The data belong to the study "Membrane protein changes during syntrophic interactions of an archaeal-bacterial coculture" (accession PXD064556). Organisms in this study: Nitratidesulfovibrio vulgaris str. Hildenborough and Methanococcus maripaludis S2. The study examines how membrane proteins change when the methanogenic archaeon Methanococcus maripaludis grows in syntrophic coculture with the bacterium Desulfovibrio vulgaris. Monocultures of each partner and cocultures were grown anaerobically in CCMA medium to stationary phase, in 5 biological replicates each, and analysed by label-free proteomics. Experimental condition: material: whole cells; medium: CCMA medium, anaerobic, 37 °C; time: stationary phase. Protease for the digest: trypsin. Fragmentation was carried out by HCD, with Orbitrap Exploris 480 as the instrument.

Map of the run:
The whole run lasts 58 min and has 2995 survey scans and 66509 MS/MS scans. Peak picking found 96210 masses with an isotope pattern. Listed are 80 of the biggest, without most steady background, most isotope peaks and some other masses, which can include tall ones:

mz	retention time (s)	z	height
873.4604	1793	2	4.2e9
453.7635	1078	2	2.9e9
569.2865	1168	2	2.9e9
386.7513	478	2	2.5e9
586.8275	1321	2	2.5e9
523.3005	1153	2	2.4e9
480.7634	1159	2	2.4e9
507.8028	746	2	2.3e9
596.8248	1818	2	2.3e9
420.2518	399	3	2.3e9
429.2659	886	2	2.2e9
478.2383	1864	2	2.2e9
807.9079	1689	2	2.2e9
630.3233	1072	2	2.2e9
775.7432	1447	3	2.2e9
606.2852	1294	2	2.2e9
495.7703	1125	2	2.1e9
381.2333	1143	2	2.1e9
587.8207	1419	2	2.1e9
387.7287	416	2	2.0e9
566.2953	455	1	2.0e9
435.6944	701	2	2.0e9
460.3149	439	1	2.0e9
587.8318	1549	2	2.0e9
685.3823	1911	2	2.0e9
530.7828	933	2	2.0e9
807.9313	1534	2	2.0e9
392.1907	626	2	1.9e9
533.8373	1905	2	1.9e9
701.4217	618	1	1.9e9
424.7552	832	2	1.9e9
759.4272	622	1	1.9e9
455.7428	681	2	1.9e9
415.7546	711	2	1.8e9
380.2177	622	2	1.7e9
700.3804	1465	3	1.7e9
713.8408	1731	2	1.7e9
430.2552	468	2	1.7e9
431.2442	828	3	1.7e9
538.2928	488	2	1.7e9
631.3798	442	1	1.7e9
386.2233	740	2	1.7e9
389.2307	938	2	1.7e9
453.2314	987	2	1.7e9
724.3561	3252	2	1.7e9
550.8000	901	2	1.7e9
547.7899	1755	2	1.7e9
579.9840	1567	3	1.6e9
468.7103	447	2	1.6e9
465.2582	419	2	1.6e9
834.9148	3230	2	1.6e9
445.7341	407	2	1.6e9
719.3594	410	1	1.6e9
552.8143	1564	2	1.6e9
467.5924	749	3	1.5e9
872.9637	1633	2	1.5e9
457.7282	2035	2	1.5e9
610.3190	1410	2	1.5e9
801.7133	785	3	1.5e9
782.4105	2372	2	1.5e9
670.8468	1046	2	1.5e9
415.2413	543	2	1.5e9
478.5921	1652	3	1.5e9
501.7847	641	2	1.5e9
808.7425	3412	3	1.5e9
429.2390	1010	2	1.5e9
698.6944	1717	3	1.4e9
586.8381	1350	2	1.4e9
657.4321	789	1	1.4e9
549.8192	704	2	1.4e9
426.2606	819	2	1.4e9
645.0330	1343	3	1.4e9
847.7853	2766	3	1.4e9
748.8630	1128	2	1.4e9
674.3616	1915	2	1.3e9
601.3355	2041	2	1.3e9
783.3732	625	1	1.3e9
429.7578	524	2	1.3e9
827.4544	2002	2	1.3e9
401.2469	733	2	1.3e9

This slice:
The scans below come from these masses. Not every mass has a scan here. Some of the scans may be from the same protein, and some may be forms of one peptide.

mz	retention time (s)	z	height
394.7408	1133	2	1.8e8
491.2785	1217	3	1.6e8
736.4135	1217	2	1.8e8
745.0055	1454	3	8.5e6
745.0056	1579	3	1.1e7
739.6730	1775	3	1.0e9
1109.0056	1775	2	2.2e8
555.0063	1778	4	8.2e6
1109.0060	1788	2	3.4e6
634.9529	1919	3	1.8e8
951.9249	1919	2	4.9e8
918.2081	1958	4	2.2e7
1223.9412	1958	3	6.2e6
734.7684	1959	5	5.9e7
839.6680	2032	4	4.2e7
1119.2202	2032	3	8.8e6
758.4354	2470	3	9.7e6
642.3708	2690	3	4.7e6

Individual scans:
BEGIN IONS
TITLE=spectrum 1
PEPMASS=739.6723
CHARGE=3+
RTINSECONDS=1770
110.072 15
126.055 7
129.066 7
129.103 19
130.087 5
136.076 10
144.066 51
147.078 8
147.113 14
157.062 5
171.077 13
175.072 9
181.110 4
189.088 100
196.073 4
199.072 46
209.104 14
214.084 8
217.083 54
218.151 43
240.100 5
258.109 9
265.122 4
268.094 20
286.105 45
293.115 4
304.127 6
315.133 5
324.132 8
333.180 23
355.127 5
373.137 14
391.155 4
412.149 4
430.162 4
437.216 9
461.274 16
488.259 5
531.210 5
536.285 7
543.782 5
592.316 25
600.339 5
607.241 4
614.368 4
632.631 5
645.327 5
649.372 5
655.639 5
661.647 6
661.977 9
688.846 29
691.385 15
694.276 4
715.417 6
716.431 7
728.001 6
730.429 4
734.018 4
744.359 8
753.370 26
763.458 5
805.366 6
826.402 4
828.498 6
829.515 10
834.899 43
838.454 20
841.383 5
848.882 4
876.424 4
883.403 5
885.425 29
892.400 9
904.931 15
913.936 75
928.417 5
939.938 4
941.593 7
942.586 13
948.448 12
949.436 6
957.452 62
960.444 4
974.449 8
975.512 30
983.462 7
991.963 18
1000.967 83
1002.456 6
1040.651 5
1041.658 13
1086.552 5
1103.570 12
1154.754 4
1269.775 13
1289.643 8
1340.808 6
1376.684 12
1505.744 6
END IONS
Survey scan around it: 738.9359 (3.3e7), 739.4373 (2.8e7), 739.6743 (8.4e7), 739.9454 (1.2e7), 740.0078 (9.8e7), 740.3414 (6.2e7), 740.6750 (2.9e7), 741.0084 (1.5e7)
Hits:
1. DTSSGTYESWQHFVMKDAK	very strong, 99%
Protein: Phosphate-binding protein (pstS, Q728X5, Nitratidesulfovibrio vulgaris)
Labelled peaks: 110.07 [imm H], 129.10 [y1-18], 130.09 [y1-17], 136.08 [imm Y], 147.08 [int(SS-28)], 147.11 [y1], 157.06 [int(SS-18)], 175.07 [int(SS)], 189.09 [a2], 199.07 [b2-18], 217.08 [b2], 218.15 [y2], 265.12 [int(TY)], 286.11 [b3-18], 293.12 [int(YE)], 333.18 [y3], 373.14 [b4-18], 430.16 [b5-18], 461.27 [y4], 488.26 [y8(2+)], 531.21 [b6-18], 543.78 [y9-17(2+)], 592.32 [y5], 645.33 [y10(2+)], 688.85 [y11(2+)], 691.39 [y6], 694.28 [b7-18], 744.36 [y12-18(2+)], 753.37 [y12(2+)], 834.90 [y13(2+)], 838.45 [y7], 876.42 [y14-18(2+)], 885.43 [y14(2+)], 904.93 [y15-18(2+)], 913.94 [y15(2+)], 948.45 [y16-18(2+)], 957.45 [y16(2+)], 975.51 [y8], 991.96 [y17-18(2+)], 1000.97 [y17(2+)], 1086.55 [y9-17], 1103.57 [y9], 1289.64 [y10], 1376.68 [y11]
Probably co-isolated: HADIVLITGPLTAR/2 at m/z 738.94, with 209.10 [b2], 324.13 [b3], 437.22 [b4], 536.29 [b5], 614.37 [y6], 649.37 [b6], 715.42 [y7], 828.50 [y8], 1040.65 [y10]

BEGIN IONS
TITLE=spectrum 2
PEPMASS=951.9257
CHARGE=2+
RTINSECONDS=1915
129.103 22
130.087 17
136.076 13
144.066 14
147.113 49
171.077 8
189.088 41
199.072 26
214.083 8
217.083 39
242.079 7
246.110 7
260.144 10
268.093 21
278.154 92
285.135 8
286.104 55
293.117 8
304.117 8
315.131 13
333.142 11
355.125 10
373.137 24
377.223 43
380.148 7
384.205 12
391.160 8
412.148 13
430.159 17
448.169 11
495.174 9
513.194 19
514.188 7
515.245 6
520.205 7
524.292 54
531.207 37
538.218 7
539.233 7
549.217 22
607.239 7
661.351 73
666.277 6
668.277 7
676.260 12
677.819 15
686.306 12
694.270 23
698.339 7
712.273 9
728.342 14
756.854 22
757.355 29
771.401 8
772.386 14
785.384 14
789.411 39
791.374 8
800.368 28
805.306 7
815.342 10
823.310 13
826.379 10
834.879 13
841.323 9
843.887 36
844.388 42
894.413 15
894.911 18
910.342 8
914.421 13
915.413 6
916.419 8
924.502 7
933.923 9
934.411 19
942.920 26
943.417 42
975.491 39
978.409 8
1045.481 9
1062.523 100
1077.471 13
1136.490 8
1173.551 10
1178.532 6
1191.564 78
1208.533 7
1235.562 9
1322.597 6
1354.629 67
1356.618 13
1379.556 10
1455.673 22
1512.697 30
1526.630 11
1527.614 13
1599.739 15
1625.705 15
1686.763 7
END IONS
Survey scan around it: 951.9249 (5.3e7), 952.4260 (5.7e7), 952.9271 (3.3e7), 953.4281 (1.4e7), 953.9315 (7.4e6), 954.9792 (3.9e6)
Relative to scan 1, this peptide measures about 314.16 Da lighter. Recurring here: scan 1's b2 and y1. Moved by the same mass: scan 1's y5 to 278.15 (y2 here), y6 to 377.22 (y3 here), y7 to 524.29 (y4 here), y8 to 661.35 (y5 here), y9 to 789.41 (y6 here).
Hits:
1. DTSSGTYESWQHFVMK	very strong, 99%
Protein: Phosphate-binding protein (pstS, Q728X5, Nitratidesulfovibrio vulgaris)
Labelled peaks: 129.10 [y1-18], 130.09 [y1-17], 136.08 [imm Y], 147.11 [y1], 189.09 [a2], 199.07 [b2-18], 217.08 [b2], 246.11 [int(SGT)], 260.14 [y2-18], 278.15 [y2], 285.14 [int(HF)], 286.10 [b3-18], 293.12 [int(YE)], 304.12 [b3], 333.14 [int(TSSG)], 373.14 [b4-18], 377.22 [y3], 380.15 [int(YES)], 384.21 [int(HFV)], 430.16 [b5-18], 448.17 [b5], 515.25 [int(HFVM)], 524.29 [y4], 531.21 [b6-18], 549.22 [b6], 661.35 [y5], 677.82 [y10(2+)], 694.27 [b7-18], 728.34 [y11(2+)], 756.85 [y12(2+)], 757.36 [y12(2+) iso1], 772.39 [y6-17], 789.41 [y6], 800.37 [y13(2+)], 823.31 [b8-18], 834.88 [y14-18(2+)], 841.32 [b8], 843.89 [y14(2+)], 844.39 [y14(2+) iso1], 894.41 [y15(2+)], 894.91 [y15(2+) iso1], 910.34 [b9-18], 942.92 [prec-18(2+)], 943.42 [prec-17(2+)], 975.49 [y7], 1062.52 [y8], 1173.55 [y9-18], 1191.56 [y9], 1354.63 [y10], 1379.56 [b12], 1455.67 [y11], 1512.70 [y12], 1526.63 [b13], 1599.74 [y13], 1625.71 [b14], 1686.76 [y14]

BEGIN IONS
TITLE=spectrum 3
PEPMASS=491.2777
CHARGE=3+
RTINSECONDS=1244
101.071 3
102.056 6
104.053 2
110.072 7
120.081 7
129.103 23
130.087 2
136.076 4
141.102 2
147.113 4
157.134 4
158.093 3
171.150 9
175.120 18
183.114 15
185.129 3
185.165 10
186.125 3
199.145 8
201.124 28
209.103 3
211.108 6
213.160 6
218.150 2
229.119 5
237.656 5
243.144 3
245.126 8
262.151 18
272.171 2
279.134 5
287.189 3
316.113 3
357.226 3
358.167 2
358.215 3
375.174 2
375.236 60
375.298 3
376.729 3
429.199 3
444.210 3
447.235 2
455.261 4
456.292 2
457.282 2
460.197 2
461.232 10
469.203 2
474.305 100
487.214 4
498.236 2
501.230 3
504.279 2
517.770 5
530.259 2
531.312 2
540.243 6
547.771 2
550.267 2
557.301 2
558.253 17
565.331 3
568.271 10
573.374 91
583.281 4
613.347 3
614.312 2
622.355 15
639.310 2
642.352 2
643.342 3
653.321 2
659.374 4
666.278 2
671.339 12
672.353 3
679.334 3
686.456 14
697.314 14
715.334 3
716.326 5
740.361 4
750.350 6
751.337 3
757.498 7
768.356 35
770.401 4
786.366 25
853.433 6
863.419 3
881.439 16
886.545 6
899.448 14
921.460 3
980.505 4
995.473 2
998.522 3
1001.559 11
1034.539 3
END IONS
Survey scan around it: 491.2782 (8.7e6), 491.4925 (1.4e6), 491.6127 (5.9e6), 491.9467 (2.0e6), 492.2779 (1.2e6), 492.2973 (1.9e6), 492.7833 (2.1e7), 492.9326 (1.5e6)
Hits:
1. EVGGKDEAIVVISR	very strong, 99%
Protein: Phosphate-binding protein (pstS, Q728X5, Nitratidesulfovibrio vulgaris)
Labelled peaks: 102.06 [a1], 157.13 [int(AI-28)], 158.09 [y1-17], 171.15 [int(VV-28)], 175.12 [y1], 185.13 [int(AI)], 185.17 [int(IV-28)], 186.13 [int(GK)], 199.15 [int(VV)], 201.12 [a2], 211.11 [b2-18], 213.16 [int(IV)], 229.12 [b2], 237.66 [y4(2+)], 243.14 [int(GGK)], 245.13 [y2-17], 262.15 [y2], 287.19 [y5(2+)], 316.11 [int(DEA)], 357.23 [y3-18], 358.17 [b7(2+)], 358.22 [y3-17], 375.24 [y3], 429.20 [int(DEAI)], 444.21 [int(KDEA)], 456.29 [y4-18], 457.28 [y4-17], 474.31 [y4], 565.33 [y10(2+)], 568.27 [b6-18], 573.37 [y5], 613.35 [y12-18(2+)], 622.36 [y12(2+)], 686.46 [y6], 697.31 [b7-18], 715.33 [b7], 757.50 [y7], 768.36 [b8-18], 786.37 [b8], 881.44 [b9-18], 886.55 [y8], 899.45 [b9], 980.51 [b10-18], 998.52 [b10], 1001.56 [y9]
Probably co-isolated: AHVERAEQIPAVQEALAK/4 at m/z 490.77, with 147.11 [y1], 209.10 [b2], 218.15 [y2], 531.31 [y5], 659.37 [y6], 921.46 [b8], 1034.54 [b9]

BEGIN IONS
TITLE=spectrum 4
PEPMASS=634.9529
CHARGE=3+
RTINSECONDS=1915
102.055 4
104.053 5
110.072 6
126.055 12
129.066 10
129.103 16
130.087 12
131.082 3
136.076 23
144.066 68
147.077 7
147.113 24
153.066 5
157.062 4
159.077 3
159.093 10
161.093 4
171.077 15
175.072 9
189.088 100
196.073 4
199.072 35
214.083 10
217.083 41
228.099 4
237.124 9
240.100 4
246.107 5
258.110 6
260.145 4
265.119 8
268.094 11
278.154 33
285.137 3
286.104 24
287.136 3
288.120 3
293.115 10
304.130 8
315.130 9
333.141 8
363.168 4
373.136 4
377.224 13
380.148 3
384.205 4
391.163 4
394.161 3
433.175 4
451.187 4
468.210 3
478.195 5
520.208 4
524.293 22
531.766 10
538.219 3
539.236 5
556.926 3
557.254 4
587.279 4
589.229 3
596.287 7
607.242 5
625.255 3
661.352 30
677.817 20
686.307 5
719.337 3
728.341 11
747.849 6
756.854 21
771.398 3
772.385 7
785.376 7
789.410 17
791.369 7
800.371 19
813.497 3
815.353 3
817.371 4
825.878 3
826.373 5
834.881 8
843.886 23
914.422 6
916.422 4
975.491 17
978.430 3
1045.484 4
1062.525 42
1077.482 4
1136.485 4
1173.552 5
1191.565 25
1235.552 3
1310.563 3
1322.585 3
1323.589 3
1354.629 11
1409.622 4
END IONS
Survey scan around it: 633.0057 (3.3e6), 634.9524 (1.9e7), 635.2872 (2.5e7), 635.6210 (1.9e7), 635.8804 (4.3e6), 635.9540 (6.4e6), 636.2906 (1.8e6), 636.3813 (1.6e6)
Same neutral mass as scan 2, in a different charge state and at about the same time. The peaks in common include that scan's y8, y9, y10, y10(2+), y11(2+), y12(2+), y13(2+) and y14(2+).
Hits:
1. DTSSGTYESWQHFVMK	very strong, 99%
Protein: Phosphate-binding protein (pstS, Q728X5, Nitratidesulfovibrio vulgaris)
Labelled peaks: 102.06 [imm E], 104.05 [imm M], 110.07 [imm H], 129.10 [y1-18], 130.09 [y1-17], 131.08 [int(GT-28)], 136.08 [imm Y], 147.08 [int(SS-28)], 147.11 [y1], 157.06 [int(SS-18)], 159.08 [int(GT)], 159.09 [imm W], 175.07 [int(SS)], 189.09 [a2], 199.07 [b2-18], 217.08 [b2], 237.12 [int(TY-28)], 260.15 [y2-18], 265.12 [int(TY)], 278.15 [y2], 285.14 [int(HF)], 286.10 [b3-18], 293.12 [int(YE)], 333.14 [int(TSSG)], 373.14 [b4-18], 377.22 [y3], 380.15 [int(YES)], 384.21 [int(HFV)], 394.16 [int(TYE)], 451.19 [int(GTYE)], 524.29 [y4], 531.77 [y8(2+)], 539.24 [int(SWQH)], 587.28 [y9-18(2+)], 596.29 [y9(2+)], 661.35 [y5], 677.82 [y10(2+)], 719.34 [y11-18(2+)], 728.34 [y11(2+)], 747.85 [y12-18(2+)], 756.85 [y12(2+)], 772.39 [y6-17], 789.41 [y6], 791.37 [y13-18(2+)], 800.37 [y13(2+)], 834.88 [y14-18(2+)], 843.89 [y14(2+)], 975.49 [y7], 1062.53 [y8], 1173.55 [y9-18], 1191.57 [y9], 1354.63 [y10]

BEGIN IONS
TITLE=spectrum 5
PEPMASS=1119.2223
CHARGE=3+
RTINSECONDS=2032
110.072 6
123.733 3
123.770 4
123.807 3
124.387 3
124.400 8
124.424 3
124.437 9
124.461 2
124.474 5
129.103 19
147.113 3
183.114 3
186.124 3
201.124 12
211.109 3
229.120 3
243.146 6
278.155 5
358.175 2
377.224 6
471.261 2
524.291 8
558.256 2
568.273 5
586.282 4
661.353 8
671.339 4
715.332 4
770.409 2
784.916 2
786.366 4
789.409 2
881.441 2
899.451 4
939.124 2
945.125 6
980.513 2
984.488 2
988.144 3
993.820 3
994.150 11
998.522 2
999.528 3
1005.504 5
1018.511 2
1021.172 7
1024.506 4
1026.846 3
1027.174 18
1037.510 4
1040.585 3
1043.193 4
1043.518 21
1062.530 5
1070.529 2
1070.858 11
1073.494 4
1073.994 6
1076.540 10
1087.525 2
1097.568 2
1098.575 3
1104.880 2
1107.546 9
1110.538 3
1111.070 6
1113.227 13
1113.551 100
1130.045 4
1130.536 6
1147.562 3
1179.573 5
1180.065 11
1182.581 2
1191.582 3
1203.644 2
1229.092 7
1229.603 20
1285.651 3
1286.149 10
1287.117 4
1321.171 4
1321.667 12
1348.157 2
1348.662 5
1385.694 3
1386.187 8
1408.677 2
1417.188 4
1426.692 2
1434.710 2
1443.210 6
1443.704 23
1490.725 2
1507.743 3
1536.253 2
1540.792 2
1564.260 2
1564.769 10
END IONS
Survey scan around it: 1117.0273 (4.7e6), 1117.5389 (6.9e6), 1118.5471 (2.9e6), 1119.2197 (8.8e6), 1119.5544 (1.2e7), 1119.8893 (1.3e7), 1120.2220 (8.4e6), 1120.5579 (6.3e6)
Relative to scan 4, the neutral mass is about 1452.81 Da heavier. Recurring here: scan 4's y1, y2, y3, y4, y5, y6, y8 and y9.
Hits:
1. EVGGKDEAIVVISRDTSSGTYESWQHFVMK	very strong, 99%
Protein: Phosphate-binding protein (pstS, Q728X5, Nitratidesulfovibrio vulgaris)
Labelled peaks: 110.07 [imm H], 129.10 [y1-18], 147.11 [y1], 186.12 [int(GK)], 201.12 [a2], 211.11 [b2-18], 229.12 [b2], 243.15 [int(GGK)], 278.16 [y2], 358.18 [b7(2+)], 377.22 [y3], 471.26 [b5], 524.29 [y4], 568.27 [b6-18], 586.28 [b6], 661.35 [y5], 715.33 [b7], 784.92 [b15(2+)], 786.37 [b8], 789.41 [y6], 881.44 [b9-18], 899.45 [b9], 980.51 [b10-18], 998.52 [b10], 1062.53 [y8], 1073.49 [y18(2+)], 1073.99 [y18(2+) iso1], 1097.57 [b11], 1098.58 [b11 iso1], 1113.23 [prec-18(3+)], 1113.55 [prec-17(3+)], 1130.05 [y19(2+)], 1147.56 [b22(2+)], 1179.57 [y20(2+)], 1180.07 [y20(2+) iso1], 1182.58 [b23-17(2+)], 1191.58 [y9], 1229.09 [y21(2+)], 1285.65 [y22(2+)], 1321.17 [y23(2+)], 1321.67 [y23(2+) iso1], 1348.16 [b25(2+)], 1348.66 [b25(2+) iso1], 1385.69 [y24(2+)], 1386.19 [y24(2+) iso1], 1434.71 [y25-17(2+)], 1443.21 [y25(2+)], 1564.26 [y28(2+)]

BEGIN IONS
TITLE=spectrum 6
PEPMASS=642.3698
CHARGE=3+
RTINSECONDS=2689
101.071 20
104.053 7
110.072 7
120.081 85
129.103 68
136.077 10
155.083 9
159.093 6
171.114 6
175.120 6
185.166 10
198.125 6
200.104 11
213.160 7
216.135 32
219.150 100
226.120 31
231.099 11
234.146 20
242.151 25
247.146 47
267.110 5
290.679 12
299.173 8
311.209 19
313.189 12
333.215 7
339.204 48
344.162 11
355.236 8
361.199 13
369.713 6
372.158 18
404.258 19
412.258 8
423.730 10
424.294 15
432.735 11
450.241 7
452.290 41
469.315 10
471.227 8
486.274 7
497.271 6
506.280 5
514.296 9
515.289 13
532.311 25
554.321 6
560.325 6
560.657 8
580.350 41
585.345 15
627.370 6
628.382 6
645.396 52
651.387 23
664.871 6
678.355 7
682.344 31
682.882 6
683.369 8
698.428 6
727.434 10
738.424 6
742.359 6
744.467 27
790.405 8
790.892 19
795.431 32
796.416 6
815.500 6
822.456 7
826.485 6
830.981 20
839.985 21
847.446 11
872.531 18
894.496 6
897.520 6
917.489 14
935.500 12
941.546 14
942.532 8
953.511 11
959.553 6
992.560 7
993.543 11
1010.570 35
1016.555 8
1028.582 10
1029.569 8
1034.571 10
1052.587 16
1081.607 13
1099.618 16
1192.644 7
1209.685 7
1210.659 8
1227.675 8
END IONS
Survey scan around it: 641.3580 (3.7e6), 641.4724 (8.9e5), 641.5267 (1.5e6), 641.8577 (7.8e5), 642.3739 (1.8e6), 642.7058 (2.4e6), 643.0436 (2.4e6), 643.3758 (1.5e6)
Hits:
1. VFPGALLQAS(-h2o)SGAVLQAVSK	moderate, 65%
2. VFPGALLQASS(-h2o)GAVLQAVSK	very weak, 25%
The peaks do not settle the modification site.
Protein: Phosphate-binding protein (pstS, Q728X5, Nitratidesulfovibrio vulgaris)
Labelled peaks (first sequence): 101.07 [imm Q], 120.08 [imm F], 129.10 [y1-18], 155.08 [int(PG)], 171.11 [int(AV)], 185.17 [int(VL-28)], 200.10 [int(QA)], 213.16 [int(VL)], 216.14 [y2-18], 219.15 [a2], 226.12 [int(PGA)], 234.15 [y2], 242.15 [int(LQ)], 247.15 [b2], 299.17 [int(QAV)], 313.19 [int(LQA)], 333.22 [y3], 339.20 [int(PGAL)], 355.24 [int(LLQ)], 404.26 [y4], 412.26 [int(AVLQ)], 452.29 [int(PGALL)], 506.28 [y11-17(2+)], 514.30 [y5-18], 515.29 [y5-17], 532.31 [y5], 560.33 [y18(3+)], 560.66 [y18(3+) iso1], 580.35 [int(PGALLQ)], 585.35 [b6], 645.40 [y6], 698.43 [b7], 727.43 [y15(2+)], 744.47 [y7], 815.50 [y8], 826.49 [b8], 830.98 [y18-18(2+)], 839.99 [y18(2+)], 872.53 [y9], 897.52 [b9], 941.55 [y10-18], 942.53 [y10-17], 959.55 [y10], 1010.57 [y11-18], 1028.58 [y11], 1081.61 [y12-18], 1099.62 [y12], 1210.66 [y13-17], 1227.68 [y13]

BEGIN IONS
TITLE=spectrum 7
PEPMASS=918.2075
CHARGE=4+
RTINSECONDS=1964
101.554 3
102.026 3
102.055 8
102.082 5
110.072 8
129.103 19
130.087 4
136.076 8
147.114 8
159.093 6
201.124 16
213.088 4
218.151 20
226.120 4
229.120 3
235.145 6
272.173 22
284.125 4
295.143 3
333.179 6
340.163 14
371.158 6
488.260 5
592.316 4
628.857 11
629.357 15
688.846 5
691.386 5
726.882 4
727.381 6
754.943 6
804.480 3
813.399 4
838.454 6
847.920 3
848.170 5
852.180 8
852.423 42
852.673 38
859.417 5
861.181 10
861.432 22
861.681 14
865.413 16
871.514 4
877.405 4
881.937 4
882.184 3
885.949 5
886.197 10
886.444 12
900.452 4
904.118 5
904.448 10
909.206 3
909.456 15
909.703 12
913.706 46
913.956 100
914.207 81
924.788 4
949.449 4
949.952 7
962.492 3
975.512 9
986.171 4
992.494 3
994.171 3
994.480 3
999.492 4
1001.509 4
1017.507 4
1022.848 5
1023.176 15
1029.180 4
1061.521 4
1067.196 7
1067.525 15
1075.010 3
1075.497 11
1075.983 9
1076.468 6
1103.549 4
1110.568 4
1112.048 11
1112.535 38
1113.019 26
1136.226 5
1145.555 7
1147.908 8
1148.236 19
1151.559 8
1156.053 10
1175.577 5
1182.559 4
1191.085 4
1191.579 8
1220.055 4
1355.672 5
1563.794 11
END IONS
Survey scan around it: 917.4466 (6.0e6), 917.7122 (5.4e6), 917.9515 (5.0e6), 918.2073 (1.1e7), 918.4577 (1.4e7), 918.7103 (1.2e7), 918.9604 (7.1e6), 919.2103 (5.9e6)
Compared with scan 5, the neutral mass is about 314.16 Da heavier. Recurring here: that scan's b2 and y1. Moved by the same mass: scan 5's y2 to 592.32 (y5 here), y3 to 691.39 (y6 here), y4 to 838.45 (y7 here), y5 to 975.51 (y8 here).
Hits:
1. EVGGKDEAIVVISRDTSSGTYESWQHFVMKDAK	strong, 90%
Protein: Phosphate-binding protein (pstS, Q728X5, Nitratidesulfovibrio vulgaris)
Labelled peaks: 102.06 [a1], 110.07 [imm H], 129.10 [y1-18], 130.09 [y1-17], 136.08 [imm Y], 147.11 [y1], 159.09 [imm W], 201.12 [a2], 218.15 [y2], 229.12 [b2], 333.18 [y3], 488.26 [y8(2+)], 592.32 [y5], 688.85 [y11(2+)], 691.39 [y6], 838.45 [y7], 861.18 [y31(4+)], 861.43 [y31(4+) iso1], 861.68 [y31(4+) iso2], 885.95 [y32(4+)], 886.20 [y32(4+) iso1], 886.44 [y32(4+) iso2], 913.71 [prec-18(4+)], 913.96 [prec-17(4+)], 914.21 [prec-17(4+) iso1], 975.51 [y8], 1001.51 [b20(2+)], 1067.20 [y28(3+)], 1067.53 [y28(3+) iso1], 1147.91 [y31(3+)], 1148.24 [y31(3+) iso1], 1151.56 [b31(3+)], 1182.56 [b23-17(2+)], 1191.09 [b23(2+)], 1191.58 [b23(2+) iso1]

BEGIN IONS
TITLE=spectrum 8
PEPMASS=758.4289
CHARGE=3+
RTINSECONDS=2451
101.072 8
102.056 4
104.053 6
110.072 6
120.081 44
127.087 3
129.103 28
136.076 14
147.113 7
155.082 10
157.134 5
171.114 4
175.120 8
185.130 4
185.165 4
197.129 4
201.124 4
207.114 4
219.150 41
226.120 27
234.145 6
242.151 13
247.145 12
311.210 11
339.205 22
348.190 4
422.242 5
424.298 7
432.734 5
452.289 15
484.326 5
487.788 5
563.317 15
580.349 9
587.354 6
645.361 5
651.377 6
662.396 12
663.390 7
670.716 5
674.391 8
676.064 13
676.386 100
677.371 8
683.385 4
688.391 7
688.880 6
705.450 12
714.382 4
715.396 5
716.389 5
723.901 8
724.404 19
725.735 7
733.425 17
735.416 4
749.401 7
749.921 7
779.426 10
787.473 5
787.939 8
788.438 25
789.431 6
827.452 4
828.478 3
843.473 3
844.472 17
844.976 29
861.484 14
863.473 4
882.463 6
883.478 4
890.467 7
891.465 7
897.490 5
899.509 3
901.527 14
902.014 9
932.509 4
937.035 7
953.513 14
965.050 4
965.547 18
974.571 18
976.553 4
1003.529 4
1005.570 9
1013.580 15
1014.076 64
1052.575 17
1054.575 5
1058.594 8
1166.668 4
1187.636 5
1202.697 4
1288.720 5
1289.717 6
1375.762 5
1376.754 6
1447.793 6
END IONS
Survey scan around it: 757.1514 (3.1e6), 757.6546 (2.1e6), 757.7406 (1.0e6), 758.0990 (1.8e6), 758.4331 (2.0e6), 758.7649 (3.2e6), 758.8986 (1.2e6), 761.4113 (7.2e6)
Hits: unknown

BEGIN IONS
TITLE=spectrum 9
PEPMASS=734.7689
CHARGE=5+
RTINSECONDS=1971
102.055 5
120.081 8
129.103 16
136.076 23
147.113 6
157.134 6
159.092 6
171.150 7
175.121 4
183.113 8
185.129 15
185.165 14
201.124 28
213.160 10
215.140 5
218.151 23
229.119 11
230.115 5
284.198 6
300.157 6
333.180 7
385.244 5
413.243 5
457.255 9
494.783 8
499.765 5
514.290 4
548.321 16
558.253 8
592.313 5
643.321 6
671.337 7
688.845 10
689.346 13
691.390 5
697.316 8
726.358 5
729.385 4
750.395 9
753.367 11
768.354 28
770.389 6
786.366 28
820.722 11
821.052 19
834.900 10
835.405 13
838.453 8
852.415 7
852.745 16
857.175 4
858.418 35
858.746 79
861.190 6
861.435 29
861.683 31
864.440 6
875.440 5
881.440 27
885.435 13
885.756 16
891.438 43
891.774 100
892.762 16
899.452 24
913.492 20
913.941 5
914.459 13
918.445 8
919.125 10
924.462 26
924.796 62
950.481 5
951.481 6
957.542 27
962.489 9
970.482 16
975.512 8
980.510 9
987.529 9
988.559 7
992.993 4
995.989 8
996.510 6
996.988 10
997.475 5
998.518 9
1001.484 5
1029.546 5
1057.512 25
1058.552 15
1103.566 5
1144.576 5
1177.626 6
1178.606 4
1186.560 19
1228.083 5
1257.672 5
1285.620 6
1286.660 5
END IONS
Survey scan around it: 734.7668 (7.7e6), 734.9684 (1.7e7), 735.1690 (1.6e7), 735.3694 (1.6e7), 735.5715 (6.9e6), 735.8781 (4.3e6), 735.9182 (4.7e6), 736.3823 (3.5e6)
Same neutral mass as scan 7, in a different charge state and at about the same time. Shared peaks include that scan's y1, y2, y3, y5, y6, y7, y8 and y11(2+).
Hits:
1. EVGGKDEAIVVISRDTSSGTYESWQHFVMKDAK	very strong, 99%
Protein: Phosphate-binding protein (pstS, Q728X5, Nitratidesulfovibrio vulgaris)
Labelled peaks: 102.06 [a1], 120.08 [imm F], 129.10 [y1-18], 136.08 [imm Y], 147.11 [y1], 159.09 [imm W], 201.12 [a2], 218.15 [y2], 229.12 [b2], 284.20 [int(AIV)], 333.18 [y3], 413.24 [int(EAIV)], 499.77 [b10(2+)], 592.31 [y5], 688.85 [y11(2+)], 689.35 [y11(2+) iso1], 691.39 [y6], 697.32 [b7-18], 753.37 [y12(2+)], 768.35 [b8-18], 786.37 [b8], 820.72 [y21(3+)], 821.05 [y21(3+) iso1], 834.90 [y13(2+)], 835.41 [y13(2+) iso1], 838.45 [y7], 858.42 [y22(3+)], 858.75 [y22(3+) iso1], 881.44 [b9-18], 885.44 [y14(2+)], 891.44 [y23(3+)], 891.77 [y23(3+) iso1], 899.45 [b9], 913.94 [y15(2+)], 924.46 [y24(3+)], 924.80 [y24(3+) iso1], 975.51 [y8], 980.51 [b10-18], 992.99 [b20-17(2+)], 998.52 [b10], 1103.57 [y9]

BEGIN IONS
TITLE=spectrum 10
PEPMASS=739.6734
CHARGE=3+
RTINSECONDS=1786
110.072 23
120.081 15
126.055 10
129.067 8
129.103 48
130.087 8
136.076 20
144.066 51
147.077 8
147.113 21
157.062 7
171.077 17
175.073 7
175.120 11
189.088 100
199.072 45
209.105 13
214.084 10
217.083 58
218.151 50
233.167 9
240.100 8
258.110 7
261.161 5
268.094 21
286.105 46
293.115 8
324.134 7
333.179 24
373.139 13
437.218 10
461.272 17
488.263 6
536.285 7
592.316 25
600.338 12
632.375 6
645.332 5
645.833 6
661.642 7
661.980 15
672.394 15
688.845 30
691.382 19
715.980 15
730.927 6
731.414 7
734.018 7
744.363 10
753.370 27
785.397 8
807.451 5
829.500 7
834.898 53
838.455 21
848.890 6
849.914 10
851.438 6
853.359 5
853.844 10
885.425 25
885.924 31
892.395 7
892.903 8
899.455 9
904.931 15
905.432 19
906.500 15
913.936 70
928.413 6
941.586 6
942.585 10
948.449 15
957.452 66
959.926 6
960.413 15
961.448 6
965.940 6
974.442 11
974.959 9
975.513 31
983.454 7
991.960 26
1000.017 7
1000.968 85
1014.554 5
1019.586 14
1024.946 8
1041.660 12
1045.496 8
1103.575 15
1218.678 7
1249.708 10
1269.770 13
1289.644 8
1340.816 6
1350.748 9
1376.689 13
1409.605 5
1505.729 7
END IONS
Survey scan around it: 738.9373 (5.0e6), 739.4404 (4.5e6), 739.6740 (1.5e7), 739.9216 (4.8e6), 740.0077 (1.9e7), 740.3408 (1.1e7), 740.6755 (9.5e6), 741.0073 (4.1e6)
Same precursor as scan 1 and at about the same time. The peaks in common include that scan's y11, y11(2+), y12(2+), y13(2+), y14(2+), y15(2+), y16(2+) and y17(2+).
Hits:
1. DTSSGTYESWQHFVMKDAK	very strong, 99%
Protein: Phosphate-binding protein (pstS, Q728X5, Nitratidesulfovibrio vulgaris)
Labelled peaks: 110.07 [imm H], 120.08 [imm F], 129.10 [y1-18], 130.09 [y1-17], 136.08 [imm Y], 147.08 [int(SS-28)], 147.11 [y1], 157.06 [int(SS-18)], 175.07 [int(SS)], 189.09 [a2], 199.07 [b2-18], 217.08 [b2], 218.15 [y2], 286.11 [b3-18], 293.12 [int(YE)], 333.18 [y3], 373.14 [b4-18], 461.27 [y4], 488.26 [y8(2+)], 592.32 [y5], 645.33 [y10(2+)], 645.83 [y10(2+) iso1], 688.85 [y11(2+)], 691.38 [y6], 744.36 [y12-18(2+)], 753.37 [y12(2+)], 834.90 [y13(2+)], 838.46 [y7], 885.43 [y14(2+)], 885.92 [y14(2+) iso1], 904.93 [y15-18(2+)], 905.43 [y15-17(2+)], 913.94 [y15(2+)], 948.45 [y16-18(2+)], 957.45 [y16(2+)], 975.51 [y8], 991.96 [y17-18(2+)], 1000.97 [y17(2+)], 1103.58 [y9], 1289.64 [y10], 1376.69 [y11], 1505.73 [y12]
Probably co-isolated: HADIVLITGPLTAR/2 at m/z 738.94, with 175.12 [y1], 209.11 [b2], 324.13 [b3], 437.22 [b4], 536.29 [b5], 941.59 [y9]

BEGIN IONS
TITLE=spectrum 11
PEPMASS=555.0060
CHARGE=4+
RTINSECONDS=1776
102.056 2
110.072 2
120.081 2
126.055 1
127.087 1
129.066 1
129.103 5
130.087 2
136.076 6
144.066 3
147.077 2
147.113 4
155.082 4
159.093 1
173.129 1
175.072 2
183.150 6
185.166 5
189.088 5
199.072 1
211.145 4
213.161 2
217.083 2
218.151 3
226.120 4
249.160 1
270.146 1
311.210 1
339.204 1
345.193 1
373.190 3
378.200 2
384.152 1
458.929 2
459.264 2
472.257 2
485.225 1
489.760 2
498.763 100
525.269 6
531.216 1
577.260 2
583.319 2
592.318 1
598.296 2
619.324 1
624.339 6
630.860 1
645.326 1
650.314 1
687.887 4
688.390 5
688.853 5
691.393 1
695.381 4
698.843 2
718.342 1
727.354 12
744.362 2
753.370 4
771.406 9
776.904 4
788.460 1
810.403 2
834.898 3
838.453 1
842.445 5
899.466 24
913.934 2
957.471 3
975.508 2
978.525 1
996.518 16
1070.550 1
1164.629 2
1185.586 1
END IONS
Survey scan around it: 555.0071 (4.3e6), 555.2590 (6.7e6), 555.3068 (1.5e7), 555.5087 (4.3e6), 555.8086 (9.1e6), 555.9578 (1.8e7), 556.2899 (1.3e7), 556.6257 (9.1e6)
The same neutral mass as scan 1, at another charge and at about the same time. The peaks in common include scan 1's y6, y7, y8, y10(2+), y11(2+), y12(2+), y13(2+) and y15(2+).
Hits:
1. DTSSGTYESWQHFVMKDAK	very strong, 99%
Protein: Phosphate-binding protein (pstS, Q728X5, Nitratidesulfovibrio vulgaris)
Labelled peaks: 102.06 [imm E], 110.07 [imm H], 120.08 [imm F], 129.10 [y1-18], 130.09 [y1-17], 136.08 [imm Y], 147.11 [y1], 159.09 [imm W], 189.09 [a2], 199.07 [b2-18], 217.08 [b2], 218.15 [y2], 592.32 [y5], 645.33 [y10(2+)], 688.85 [y11(2+)], 691.39 [y6], 744.36 [y12-18(2+)], 753.37 [y12(2+)], 834.90 [y13(2+)], 838.45 [y7], 913.93 [y15(2+)], 975.51 [y8]
Probably co-isolated: IPGAFVFSSGK/2 at m/z 555.31, with 211.15 [b2], 339.20 [b4], 378.20 [y4], 525.27 [y5], 624.34 [y6], 771.41 [y7], 842.45 [y8], 899.47 [y9], 996.52 [y10]

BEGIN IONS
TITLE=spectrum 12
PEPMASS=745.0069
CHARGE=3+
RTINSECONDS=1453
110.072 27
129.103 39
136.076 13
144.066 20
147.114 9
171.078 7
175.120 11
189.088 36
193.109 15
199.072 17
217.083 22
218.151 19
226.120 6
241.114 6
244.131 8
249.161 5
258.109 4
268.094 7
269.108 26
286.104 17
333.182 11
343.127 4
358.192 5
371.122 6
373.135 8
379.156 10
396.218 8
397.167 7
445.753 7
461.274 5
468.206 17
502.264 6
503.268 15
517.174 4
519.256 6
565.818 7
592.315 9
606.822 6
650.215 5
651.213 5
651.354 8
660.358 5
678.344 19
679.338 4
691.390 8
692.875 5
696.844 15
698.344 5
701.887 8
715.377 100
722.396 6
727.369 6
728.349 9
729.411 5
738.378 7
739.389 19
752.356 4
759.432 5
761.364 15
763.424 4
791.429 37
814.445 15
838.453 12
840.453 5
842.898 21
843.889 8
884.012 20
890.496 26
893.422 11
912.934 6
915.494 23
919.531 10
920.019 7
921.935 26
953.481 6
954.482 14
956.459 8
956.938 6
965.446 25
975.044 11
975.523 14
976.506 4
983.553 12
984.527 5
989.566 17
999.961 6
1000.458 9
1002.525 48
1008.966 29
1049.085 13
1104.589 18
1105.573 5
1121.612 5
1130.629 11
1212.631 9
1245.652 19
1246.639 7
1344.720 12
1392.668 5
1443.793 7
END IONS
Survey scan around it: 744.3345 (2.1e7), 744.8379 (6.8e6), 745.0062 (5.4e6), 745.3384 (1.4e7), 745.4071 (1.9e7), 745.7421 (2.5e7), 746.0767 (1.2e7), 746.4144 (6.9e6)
Relative to scan 10, this peptide measures about 16.00 Da heavier. The peaks in common include that scan's b2, y1, y2, y3, y4, y5, y6 and y7. Moved by the same mass, divided by the ion's charge: scan 10's y11 to 1392.67, y11(2+) to 696.84, y12(2+) to 761.36, y13(2+) to 842.90, y14(2+) to 893.42.
Hits:
1. DTSSGTYESW(ox)QHFVMKDAK	very strong, 98%
Protein: Phosphate-binding protein (pstS, Q728X5, Nitratidesulfovibrio vulgaris)
Labelled peaks: 110.07 [imm H], 129.10 [y1-18], 136.08 [imm Y], 147.11 [y1], 189.09 [a2], 199.07 [b2-18], 217.08 [b2], 218.15 [y2], 286.10 [b3-18], 333.18 [y3], 373.14 [b4-18], 461.27 [y4], 592.32 [y5], 691.39 [y6], 696.84 [y11(2+)], 752.36 [y12-18(2+)], 761.36 [y12(2+)], 838.45 [y7], 842.90 [y13(2+)], 893.42 [y14(2+)], 912.93 [y15-18(2+)], 921.94 [y15(2+)], 956.94 [y16-17(2+)], 965.45 [y16(2+)], 999.96 [y17-18(2+)], 1000.46 [y17-17(2+)], 1008.97 [y17(2+)], 1392.67 [y11]
Probably co-isolated: HMQAPLIVVDKSTVPVGTADR/3 at m/z 745.41, with 175.12 [y1], 269.11 [b2], 397.17 [b3], 468.21 [b4], 519.26 [y5], 678.34 [b6], 715.38 [y7], 791.43 [b7], 814.45 [y8], 890.50 [b8], 915.49 [y9], 989.57 [b9], 1002.53 [y10], 1104.59 [b10], 1130.63 [y11], 1245.65 [y12], 1344.72 [y13], 1443.79 [y14]

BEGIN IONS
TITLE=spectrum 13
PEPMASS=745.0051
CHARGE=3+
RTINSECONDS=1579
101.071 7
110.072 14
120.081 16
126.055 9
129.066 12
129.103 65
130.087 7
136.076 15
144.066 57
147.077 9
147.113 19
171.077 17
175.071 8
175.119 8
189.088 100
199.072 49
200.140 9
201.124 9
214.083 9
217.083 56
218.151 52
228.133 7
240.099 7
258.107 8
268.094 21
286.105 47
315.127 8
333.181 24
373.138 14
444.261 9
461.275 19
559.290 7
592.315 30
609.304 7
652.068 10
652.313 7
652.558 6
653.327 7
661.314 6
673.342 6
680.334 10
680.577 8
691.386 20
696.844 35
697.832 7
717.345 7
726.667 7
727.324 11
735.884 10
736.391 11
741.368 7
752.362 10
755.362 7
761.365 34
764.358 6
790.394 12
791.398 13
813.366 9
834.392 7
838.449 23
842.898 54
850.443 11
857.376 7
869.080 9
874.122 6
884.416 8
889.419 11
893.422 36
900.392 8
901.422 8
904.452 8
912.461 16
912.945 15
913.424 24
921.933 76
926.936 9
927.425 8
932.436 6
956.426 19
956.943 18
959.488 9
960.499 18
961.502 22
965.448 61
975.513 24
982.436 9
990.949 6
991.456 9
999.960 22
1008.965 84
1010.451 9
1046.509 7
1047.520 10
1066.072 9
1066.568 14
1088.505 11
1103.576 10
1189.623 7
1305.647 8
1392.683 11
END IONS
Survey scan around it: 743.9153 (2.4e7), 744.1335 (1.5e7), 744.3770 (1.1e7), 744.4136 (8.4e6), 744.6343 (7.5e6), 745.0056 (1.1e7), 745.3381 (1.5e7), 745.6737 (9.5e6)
Same precursor as scan 12, but 2 min later. The peaks in common include scan 12's y11, y11(2+), y12(2+), y13(2+), y14(2+), y15(2+), y16(2+) and y17(2+).
Hits:
1. DTSSGTYESW(ox)QHFVMKDAK	very strong, 99%
Protein: Phosphate-binding protein (pstS, Q728X5, Nitratidesulfovibrio vulgaris)
Labelled peaks: 101.07 [imm Q], 110.07 [imm H], 120.08 [imm F], 129.10 [y1-18], 130.09 [y1-17], 136.08 [imm Y], 147.08 [int(SS-28)], 147.11 [y1], 175.07 [int(SS)], 189.09 [a2], 199.07 [b2-18], 200.14 [y2-18], 201.12 [y2-17], 217.08 [b2], 218.15 [y2], 286.11 [b3-18], 333.18 [y3], 373.14 [b4-18], 461.28 [y4], 592.32 [y5], 653.33 [y10(2+)], 691.39 [y6], 696.84 [y11(2+)], 752.36 [y12-18(2+)], 761.37 [y12(2+)], 834.39 [y13-17(2+)], 838.45 [y7], 842.90 [y13(2+)], 884.42 [y14-18(2+)], 893.42 [y14(2+)], 913.42 [y15-17(2+)], 921.93 [y15(2+)], 956.94 [y16-17(2+)], 965.45 [y16(2+)], 975.51 [y8], 999.96 [y17-18(2+)], 1008.97 [y17(2+)], 1103.58 [y9], 1305.65 [y10], 1392.68 [y11]

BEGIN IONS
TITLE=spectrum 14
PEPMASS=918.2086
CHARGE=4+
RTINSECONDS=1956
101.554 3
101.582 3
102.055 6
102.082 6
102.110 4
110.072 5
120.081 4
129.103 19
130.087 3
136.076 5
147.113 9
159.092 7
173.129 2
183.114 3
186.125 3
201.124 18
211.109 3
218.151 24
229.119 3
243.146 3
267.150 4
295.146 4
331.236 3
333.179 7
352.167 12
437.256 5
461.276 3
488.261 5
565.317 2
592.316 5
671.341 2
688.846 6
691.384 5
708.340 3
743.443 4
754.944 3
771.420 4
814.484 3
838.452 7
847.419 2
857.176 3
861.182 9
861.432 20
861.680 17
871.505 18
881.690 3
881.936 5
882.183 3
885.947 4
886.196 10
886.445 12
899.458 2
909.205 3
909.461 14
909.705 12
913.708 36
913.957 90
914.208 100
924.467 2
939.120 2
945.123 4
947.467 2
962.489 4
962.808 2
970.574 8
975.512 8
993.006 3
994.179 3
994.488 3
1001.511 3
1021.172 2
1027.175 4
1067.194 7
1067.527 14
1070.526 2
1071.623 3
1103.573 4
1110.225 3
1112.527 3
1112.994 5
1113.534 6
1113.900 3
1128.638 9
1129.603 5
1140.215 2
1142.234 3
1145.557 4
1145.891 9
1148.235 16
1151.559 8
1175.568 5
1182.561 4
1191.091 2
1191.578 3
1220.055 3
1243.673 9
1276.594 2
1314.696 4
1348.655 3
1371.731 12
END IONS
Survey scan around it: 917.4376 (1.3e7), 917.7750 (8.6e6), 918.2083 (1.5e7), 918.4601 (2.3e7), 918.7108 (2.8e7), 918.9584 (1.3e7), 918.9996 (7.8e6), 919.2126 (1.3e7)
The same neutral mass as scan 9, at another charge and at about the same time. Recurring here: scan 9's y3, y5, y6, y7, y8, y9, y11(2+) and y24(3+).
Hits:
1. EVGGKDEAIVVISRDTSSGTYESWQHFVMKDAK	strong, 90%
Protein: Phosphate-binding protein (pstS, Q728X5, Nitratidesulfovibrio vulgaris)
Labelled peaks: 102.06 [a1], 110.07 [imm H], 120.08 [imm F], 129.10 [y1-18], 130.09 [y1-17], 136.08 [imm Y], 147.11 [y1], 159.09 [imm W], 201.12 [a2], 211.11 [b2-18], 218.15 [y2], 229.12 [b2], 243.15 [int(GGK)], 333.18 [y3], 461.28 [y4], 488.26 [y8(2+)], 592.32 [y5], 688.85 [y11(2+)], 691.38 [y6], 838.45 [y7], 861.18 [y31(4+)], 861.43 [y31(4+) iso1], 861.68 [y31(4+) iso2], 885.95 [y32(4+)], 886.20 [y32(4+) iso1], 886.45 [y32(4+) iso2], 899.46 [b9], 913.71 [prec-18(4+)], 913.96 [prec-17(4+)], 914.21 [prec-17(4+) iso1], 924.47 [y24(3+)], 975.51 [y8], 993.01 [b20-17(2+)], 1001.51 [b20(2+)], 1067.19 [y28(3+)], 1067.53 [y28(3+) iso1], 1070.53 [b29(3+)], 1103.57 [y9], 1151.56 [b31(3+)], 1182.56 [b23-17(2+)], 1191.09 [b23(2+)]

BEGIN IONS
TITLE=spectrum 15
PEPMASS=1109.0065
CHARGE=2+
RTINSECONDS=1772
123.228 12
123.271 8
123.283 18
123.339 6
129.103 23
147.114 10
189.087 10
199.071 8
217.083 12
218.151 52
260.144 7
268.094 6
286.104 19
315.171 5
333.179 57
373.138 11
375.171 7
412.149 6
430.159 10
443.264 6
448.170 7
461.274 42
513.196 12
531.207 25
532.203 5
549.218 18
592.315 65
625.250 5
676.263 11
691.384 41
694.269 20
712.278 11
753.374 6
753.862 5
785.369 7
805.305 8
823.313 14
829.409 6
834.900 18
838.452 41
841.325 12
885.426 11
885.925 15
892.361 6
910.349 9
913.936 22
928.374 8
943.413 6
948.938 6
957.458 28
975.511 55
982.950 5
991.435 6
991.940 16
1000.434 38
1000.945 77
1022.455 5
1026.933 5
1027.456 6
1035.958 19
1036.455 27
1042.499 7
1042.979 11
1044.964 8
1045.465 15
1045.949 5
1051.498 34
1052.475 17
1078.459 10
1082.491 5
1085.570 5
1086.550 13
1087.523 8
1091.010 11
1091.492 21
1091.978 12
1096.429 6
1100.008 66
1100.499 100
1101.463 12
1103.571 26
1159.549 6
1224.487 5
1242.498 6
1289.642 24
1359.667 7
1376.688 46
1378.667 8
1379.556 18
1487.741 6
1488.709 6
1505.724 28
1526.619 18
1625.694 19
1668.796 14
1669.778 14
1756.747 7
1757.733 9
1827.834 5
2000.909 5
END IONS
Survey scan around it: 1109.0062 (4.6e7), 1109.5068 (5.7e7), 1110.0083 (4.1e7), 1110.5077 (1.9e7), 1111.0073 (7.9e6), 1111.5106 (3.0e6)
Same neutral mass as scan 10, in a different charge state and at about the same time. Shared peaks include scan 10's y10, y11, y12, y12(2+), y13(2+), y14(2+), y15(2+) and y16(2+).
Hits:
1. DTSSGTYESWQHFVMKDAK	very strong, 99%
Protein: Phosphate-binding protein (pstS, Q728X5, Nitratidesulfovibrio vulgaris)
Labelled peaks: 129.10 [y1-18], 147.11 [y1], 189.09 [a2], 199.07 [b2-18], 217.08 [b2], 218.15 [y2], 260.14 [int(MK)], 286.10 [b3-18], 315.17 [y3-18], 333.18 [y3], 373.14 [b4-18], 375.17 [int(MKD)], 430.16 [b5-18], 443.26 [y4-18], 448.17 [b5], 461.27 [y4], 531.21 [b6-18], 549.22 [b6], 592.32 [y5], 691.38 [y6], 694.27 [b7-18], 712.28 [b7], 753.37 [y12(2+)], 823.31 [b8-18], 834.90 [y13(2+)], 838.45 [y7], 841.33 [b8], 885.43 [y14(2+)], 885.93 [y14(2+) iso1], 910.35 [b9-18], 913.94 [y15(2+)], 948.94 [y16-17(2+)], 957.46 [y16(2+)], 975.51 [y8], 991.44 [b17-18(2+)], 1000.43 [b17(2+)], 1000.95 [b17(2+) iso1], 1035.96 [b18(2+)], 1036.46 [b18(2+) iso1], 1042.98 [y18-17(2+)], 1051.50 [y18(2+)], 1085.57 [y9-18], 1086.55 [y9-17], 1096.43 [b10-18], 1100.01 [prec-18(2+)], 1100.50 [prec-17(2+)], 1103.57 [y9], 1224.49 [b11-18], 1242.50 [b11], 1289.64 [y10], 1359.67 [y11-17], 1376.69 [y11], 1379.56 [b12], 1488.71 [y12-17], 1505.72 [y12], 1526.62 [b13], 1625.69 [b14], 1668.80 [y13], 1756.75 [b15], 2000.91 [y17]

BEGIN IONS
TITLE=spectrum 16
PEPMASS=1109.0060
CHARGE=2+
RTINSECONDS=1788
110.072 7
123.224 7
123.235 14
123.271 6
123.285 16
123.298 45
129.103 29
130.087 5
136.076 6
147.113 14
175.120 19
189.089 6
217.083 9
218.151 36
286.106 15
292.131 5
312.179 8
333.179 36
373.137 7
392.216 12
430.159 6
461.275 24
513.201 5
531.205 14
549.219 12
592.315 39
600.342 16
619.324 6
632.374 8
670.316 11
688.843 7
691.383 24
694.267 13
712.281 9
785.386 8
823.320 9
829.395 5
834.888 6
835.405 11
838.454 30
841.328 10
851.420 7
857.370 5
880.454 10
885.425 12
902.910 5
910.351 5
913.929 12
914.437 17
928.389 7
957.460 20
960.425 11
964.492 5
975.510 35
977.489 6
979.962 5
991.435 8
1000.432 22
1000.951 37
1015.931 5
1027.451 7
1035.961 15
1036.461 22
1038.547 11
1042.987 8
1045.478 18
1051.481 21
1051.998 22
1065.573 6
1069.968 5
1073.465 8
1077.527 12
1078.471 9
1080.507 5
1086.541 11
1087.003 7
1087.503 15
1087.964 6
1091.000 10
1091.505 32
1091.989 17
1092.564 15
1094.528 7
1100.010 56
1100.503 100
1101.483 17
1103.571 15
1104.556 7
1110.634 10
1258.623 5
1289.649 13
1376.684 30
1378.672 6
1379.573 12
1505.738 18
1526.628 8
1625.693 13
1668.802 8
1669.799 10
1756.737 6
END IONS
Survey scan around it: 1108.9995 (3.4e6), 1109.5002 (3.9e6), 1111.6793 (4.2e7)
Same neutral mass as scan 10, at another charge and at about the same time. Shared peaks include scan 10's y9, y10, y11, y11(2+), y12, y14(2+), y15(2+) and y16(2+).
Hits:
1. DTSSGTYESWQHFVMKDAK	very strong, 99%
Protein: Phosphate-binding protein (pstS, Q728X5, Nitratidesulfovibrio vulgaris)
Labelled peaks: 110.07 [imm H], 129.10 [y1-18], 130.09 [y1-17], 136.08 [imm Y], 147.11 [y1], 189.09 [a2], 217.08 [b2], 218.15 [y2], 286.11 [b3-18], 333.18 [y3], 373.14 [b4-18], 430.16 [b5-18], 461.28 [y4], 531.21 [b6-18], 549.22 [b6], 592.32 [y5], 688.84 [y11(2+)], 691.38 [y6], 694.27 [b7-18], 712.28 [b7], 823.32 [b8-18], 838.45 [y7], 841.33 [b8], 885.43 [y14(2+)], 910.35 [b9-18], 913.93 [y15(2+)], 914.44 [y15(2+) iso1], 957.46 [y16(2+)], 975.51 [y8], 991.44 [b17-18(2+)], 1000.43 [b17(2+)], 1035.96 [b18(2+)], 1036.46 [b18(2+) iso1], 1042.99 [y18-17(2+)], 1051.48 [y18(2+)], 1086.54 [y9-17], 1100.01 [prec-18(2+)], 1100.50 [prec-17(2+)], 1103.57 [y9], 1289.65 [y10], 1376.68 [y11], 1505.74 [y12], 1526.63 [b13], 1625.69 [b14], 1668.80 [y13], 1669.80 [y13 iso1], 1756.74 [b15]

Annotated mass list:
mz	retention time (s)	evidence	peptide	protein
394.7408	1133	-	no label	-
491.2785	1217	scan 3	EVGGKDEAIVVISR	pstS
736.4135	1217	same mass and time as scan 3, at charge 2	EVGGKDEAIVVISR	pstS
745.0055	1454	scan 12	DTSSGTYESW(ox)QHFVMKDAK	pstS
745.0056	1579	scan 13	DTSSGTYESW(ox)QHFVMKDAK	pstS
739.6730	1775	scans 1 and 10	DTSSGTYESWQHFVMKDAK	pstS
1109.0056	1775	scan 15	DTSSGTYESWQHFVMKDAK	pstS
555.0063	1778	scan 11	DTSSGTYESWQHFVMKDAK	pstS
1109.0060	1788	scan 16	DTSSGTYESWQHFVMKDAK	pstS
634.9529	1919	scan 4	DTSSGTYESWQHFVMK	pstS
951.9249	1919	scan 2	DTSSGTYESWQHFVMK	pstS
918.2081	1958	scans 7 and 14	EVGGKDEAIVVISRDTSSGTYESWQHFVMKDAK	pstS
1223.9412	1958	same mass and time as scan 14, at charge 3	EVGGKDEAIVVISRDTSSGTYESWQHFVMKDAK	pstS
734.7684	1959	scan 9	EVGGKDEAIVVISRDTSSGTYESWQHFVMKDAK	pstS
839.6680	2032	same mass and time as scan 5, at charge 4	EVGGKDEAIVVISRDTSSGTYESWQHFVMK	pstS
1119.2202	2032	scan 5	EVGGKDEAIVVISRDTSSGTYESWQHFVMK	pstS
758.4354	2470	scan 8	no label	-
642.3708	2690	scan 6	VFPGALLQAS(-h2o)SGAVLQAVSK (site uncertain)	pstS

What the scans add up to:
- Scans 1, 2, 3, 4, 5, 6, 7, 9, 10, 11, 12, 13, 14, 15 and 16: 6 peptides of Phosphate-binding protein (pstS, Q728X5, Nitratidesulfovibrio vulgaris). These scans cover residues 138-190 of its 270 residues.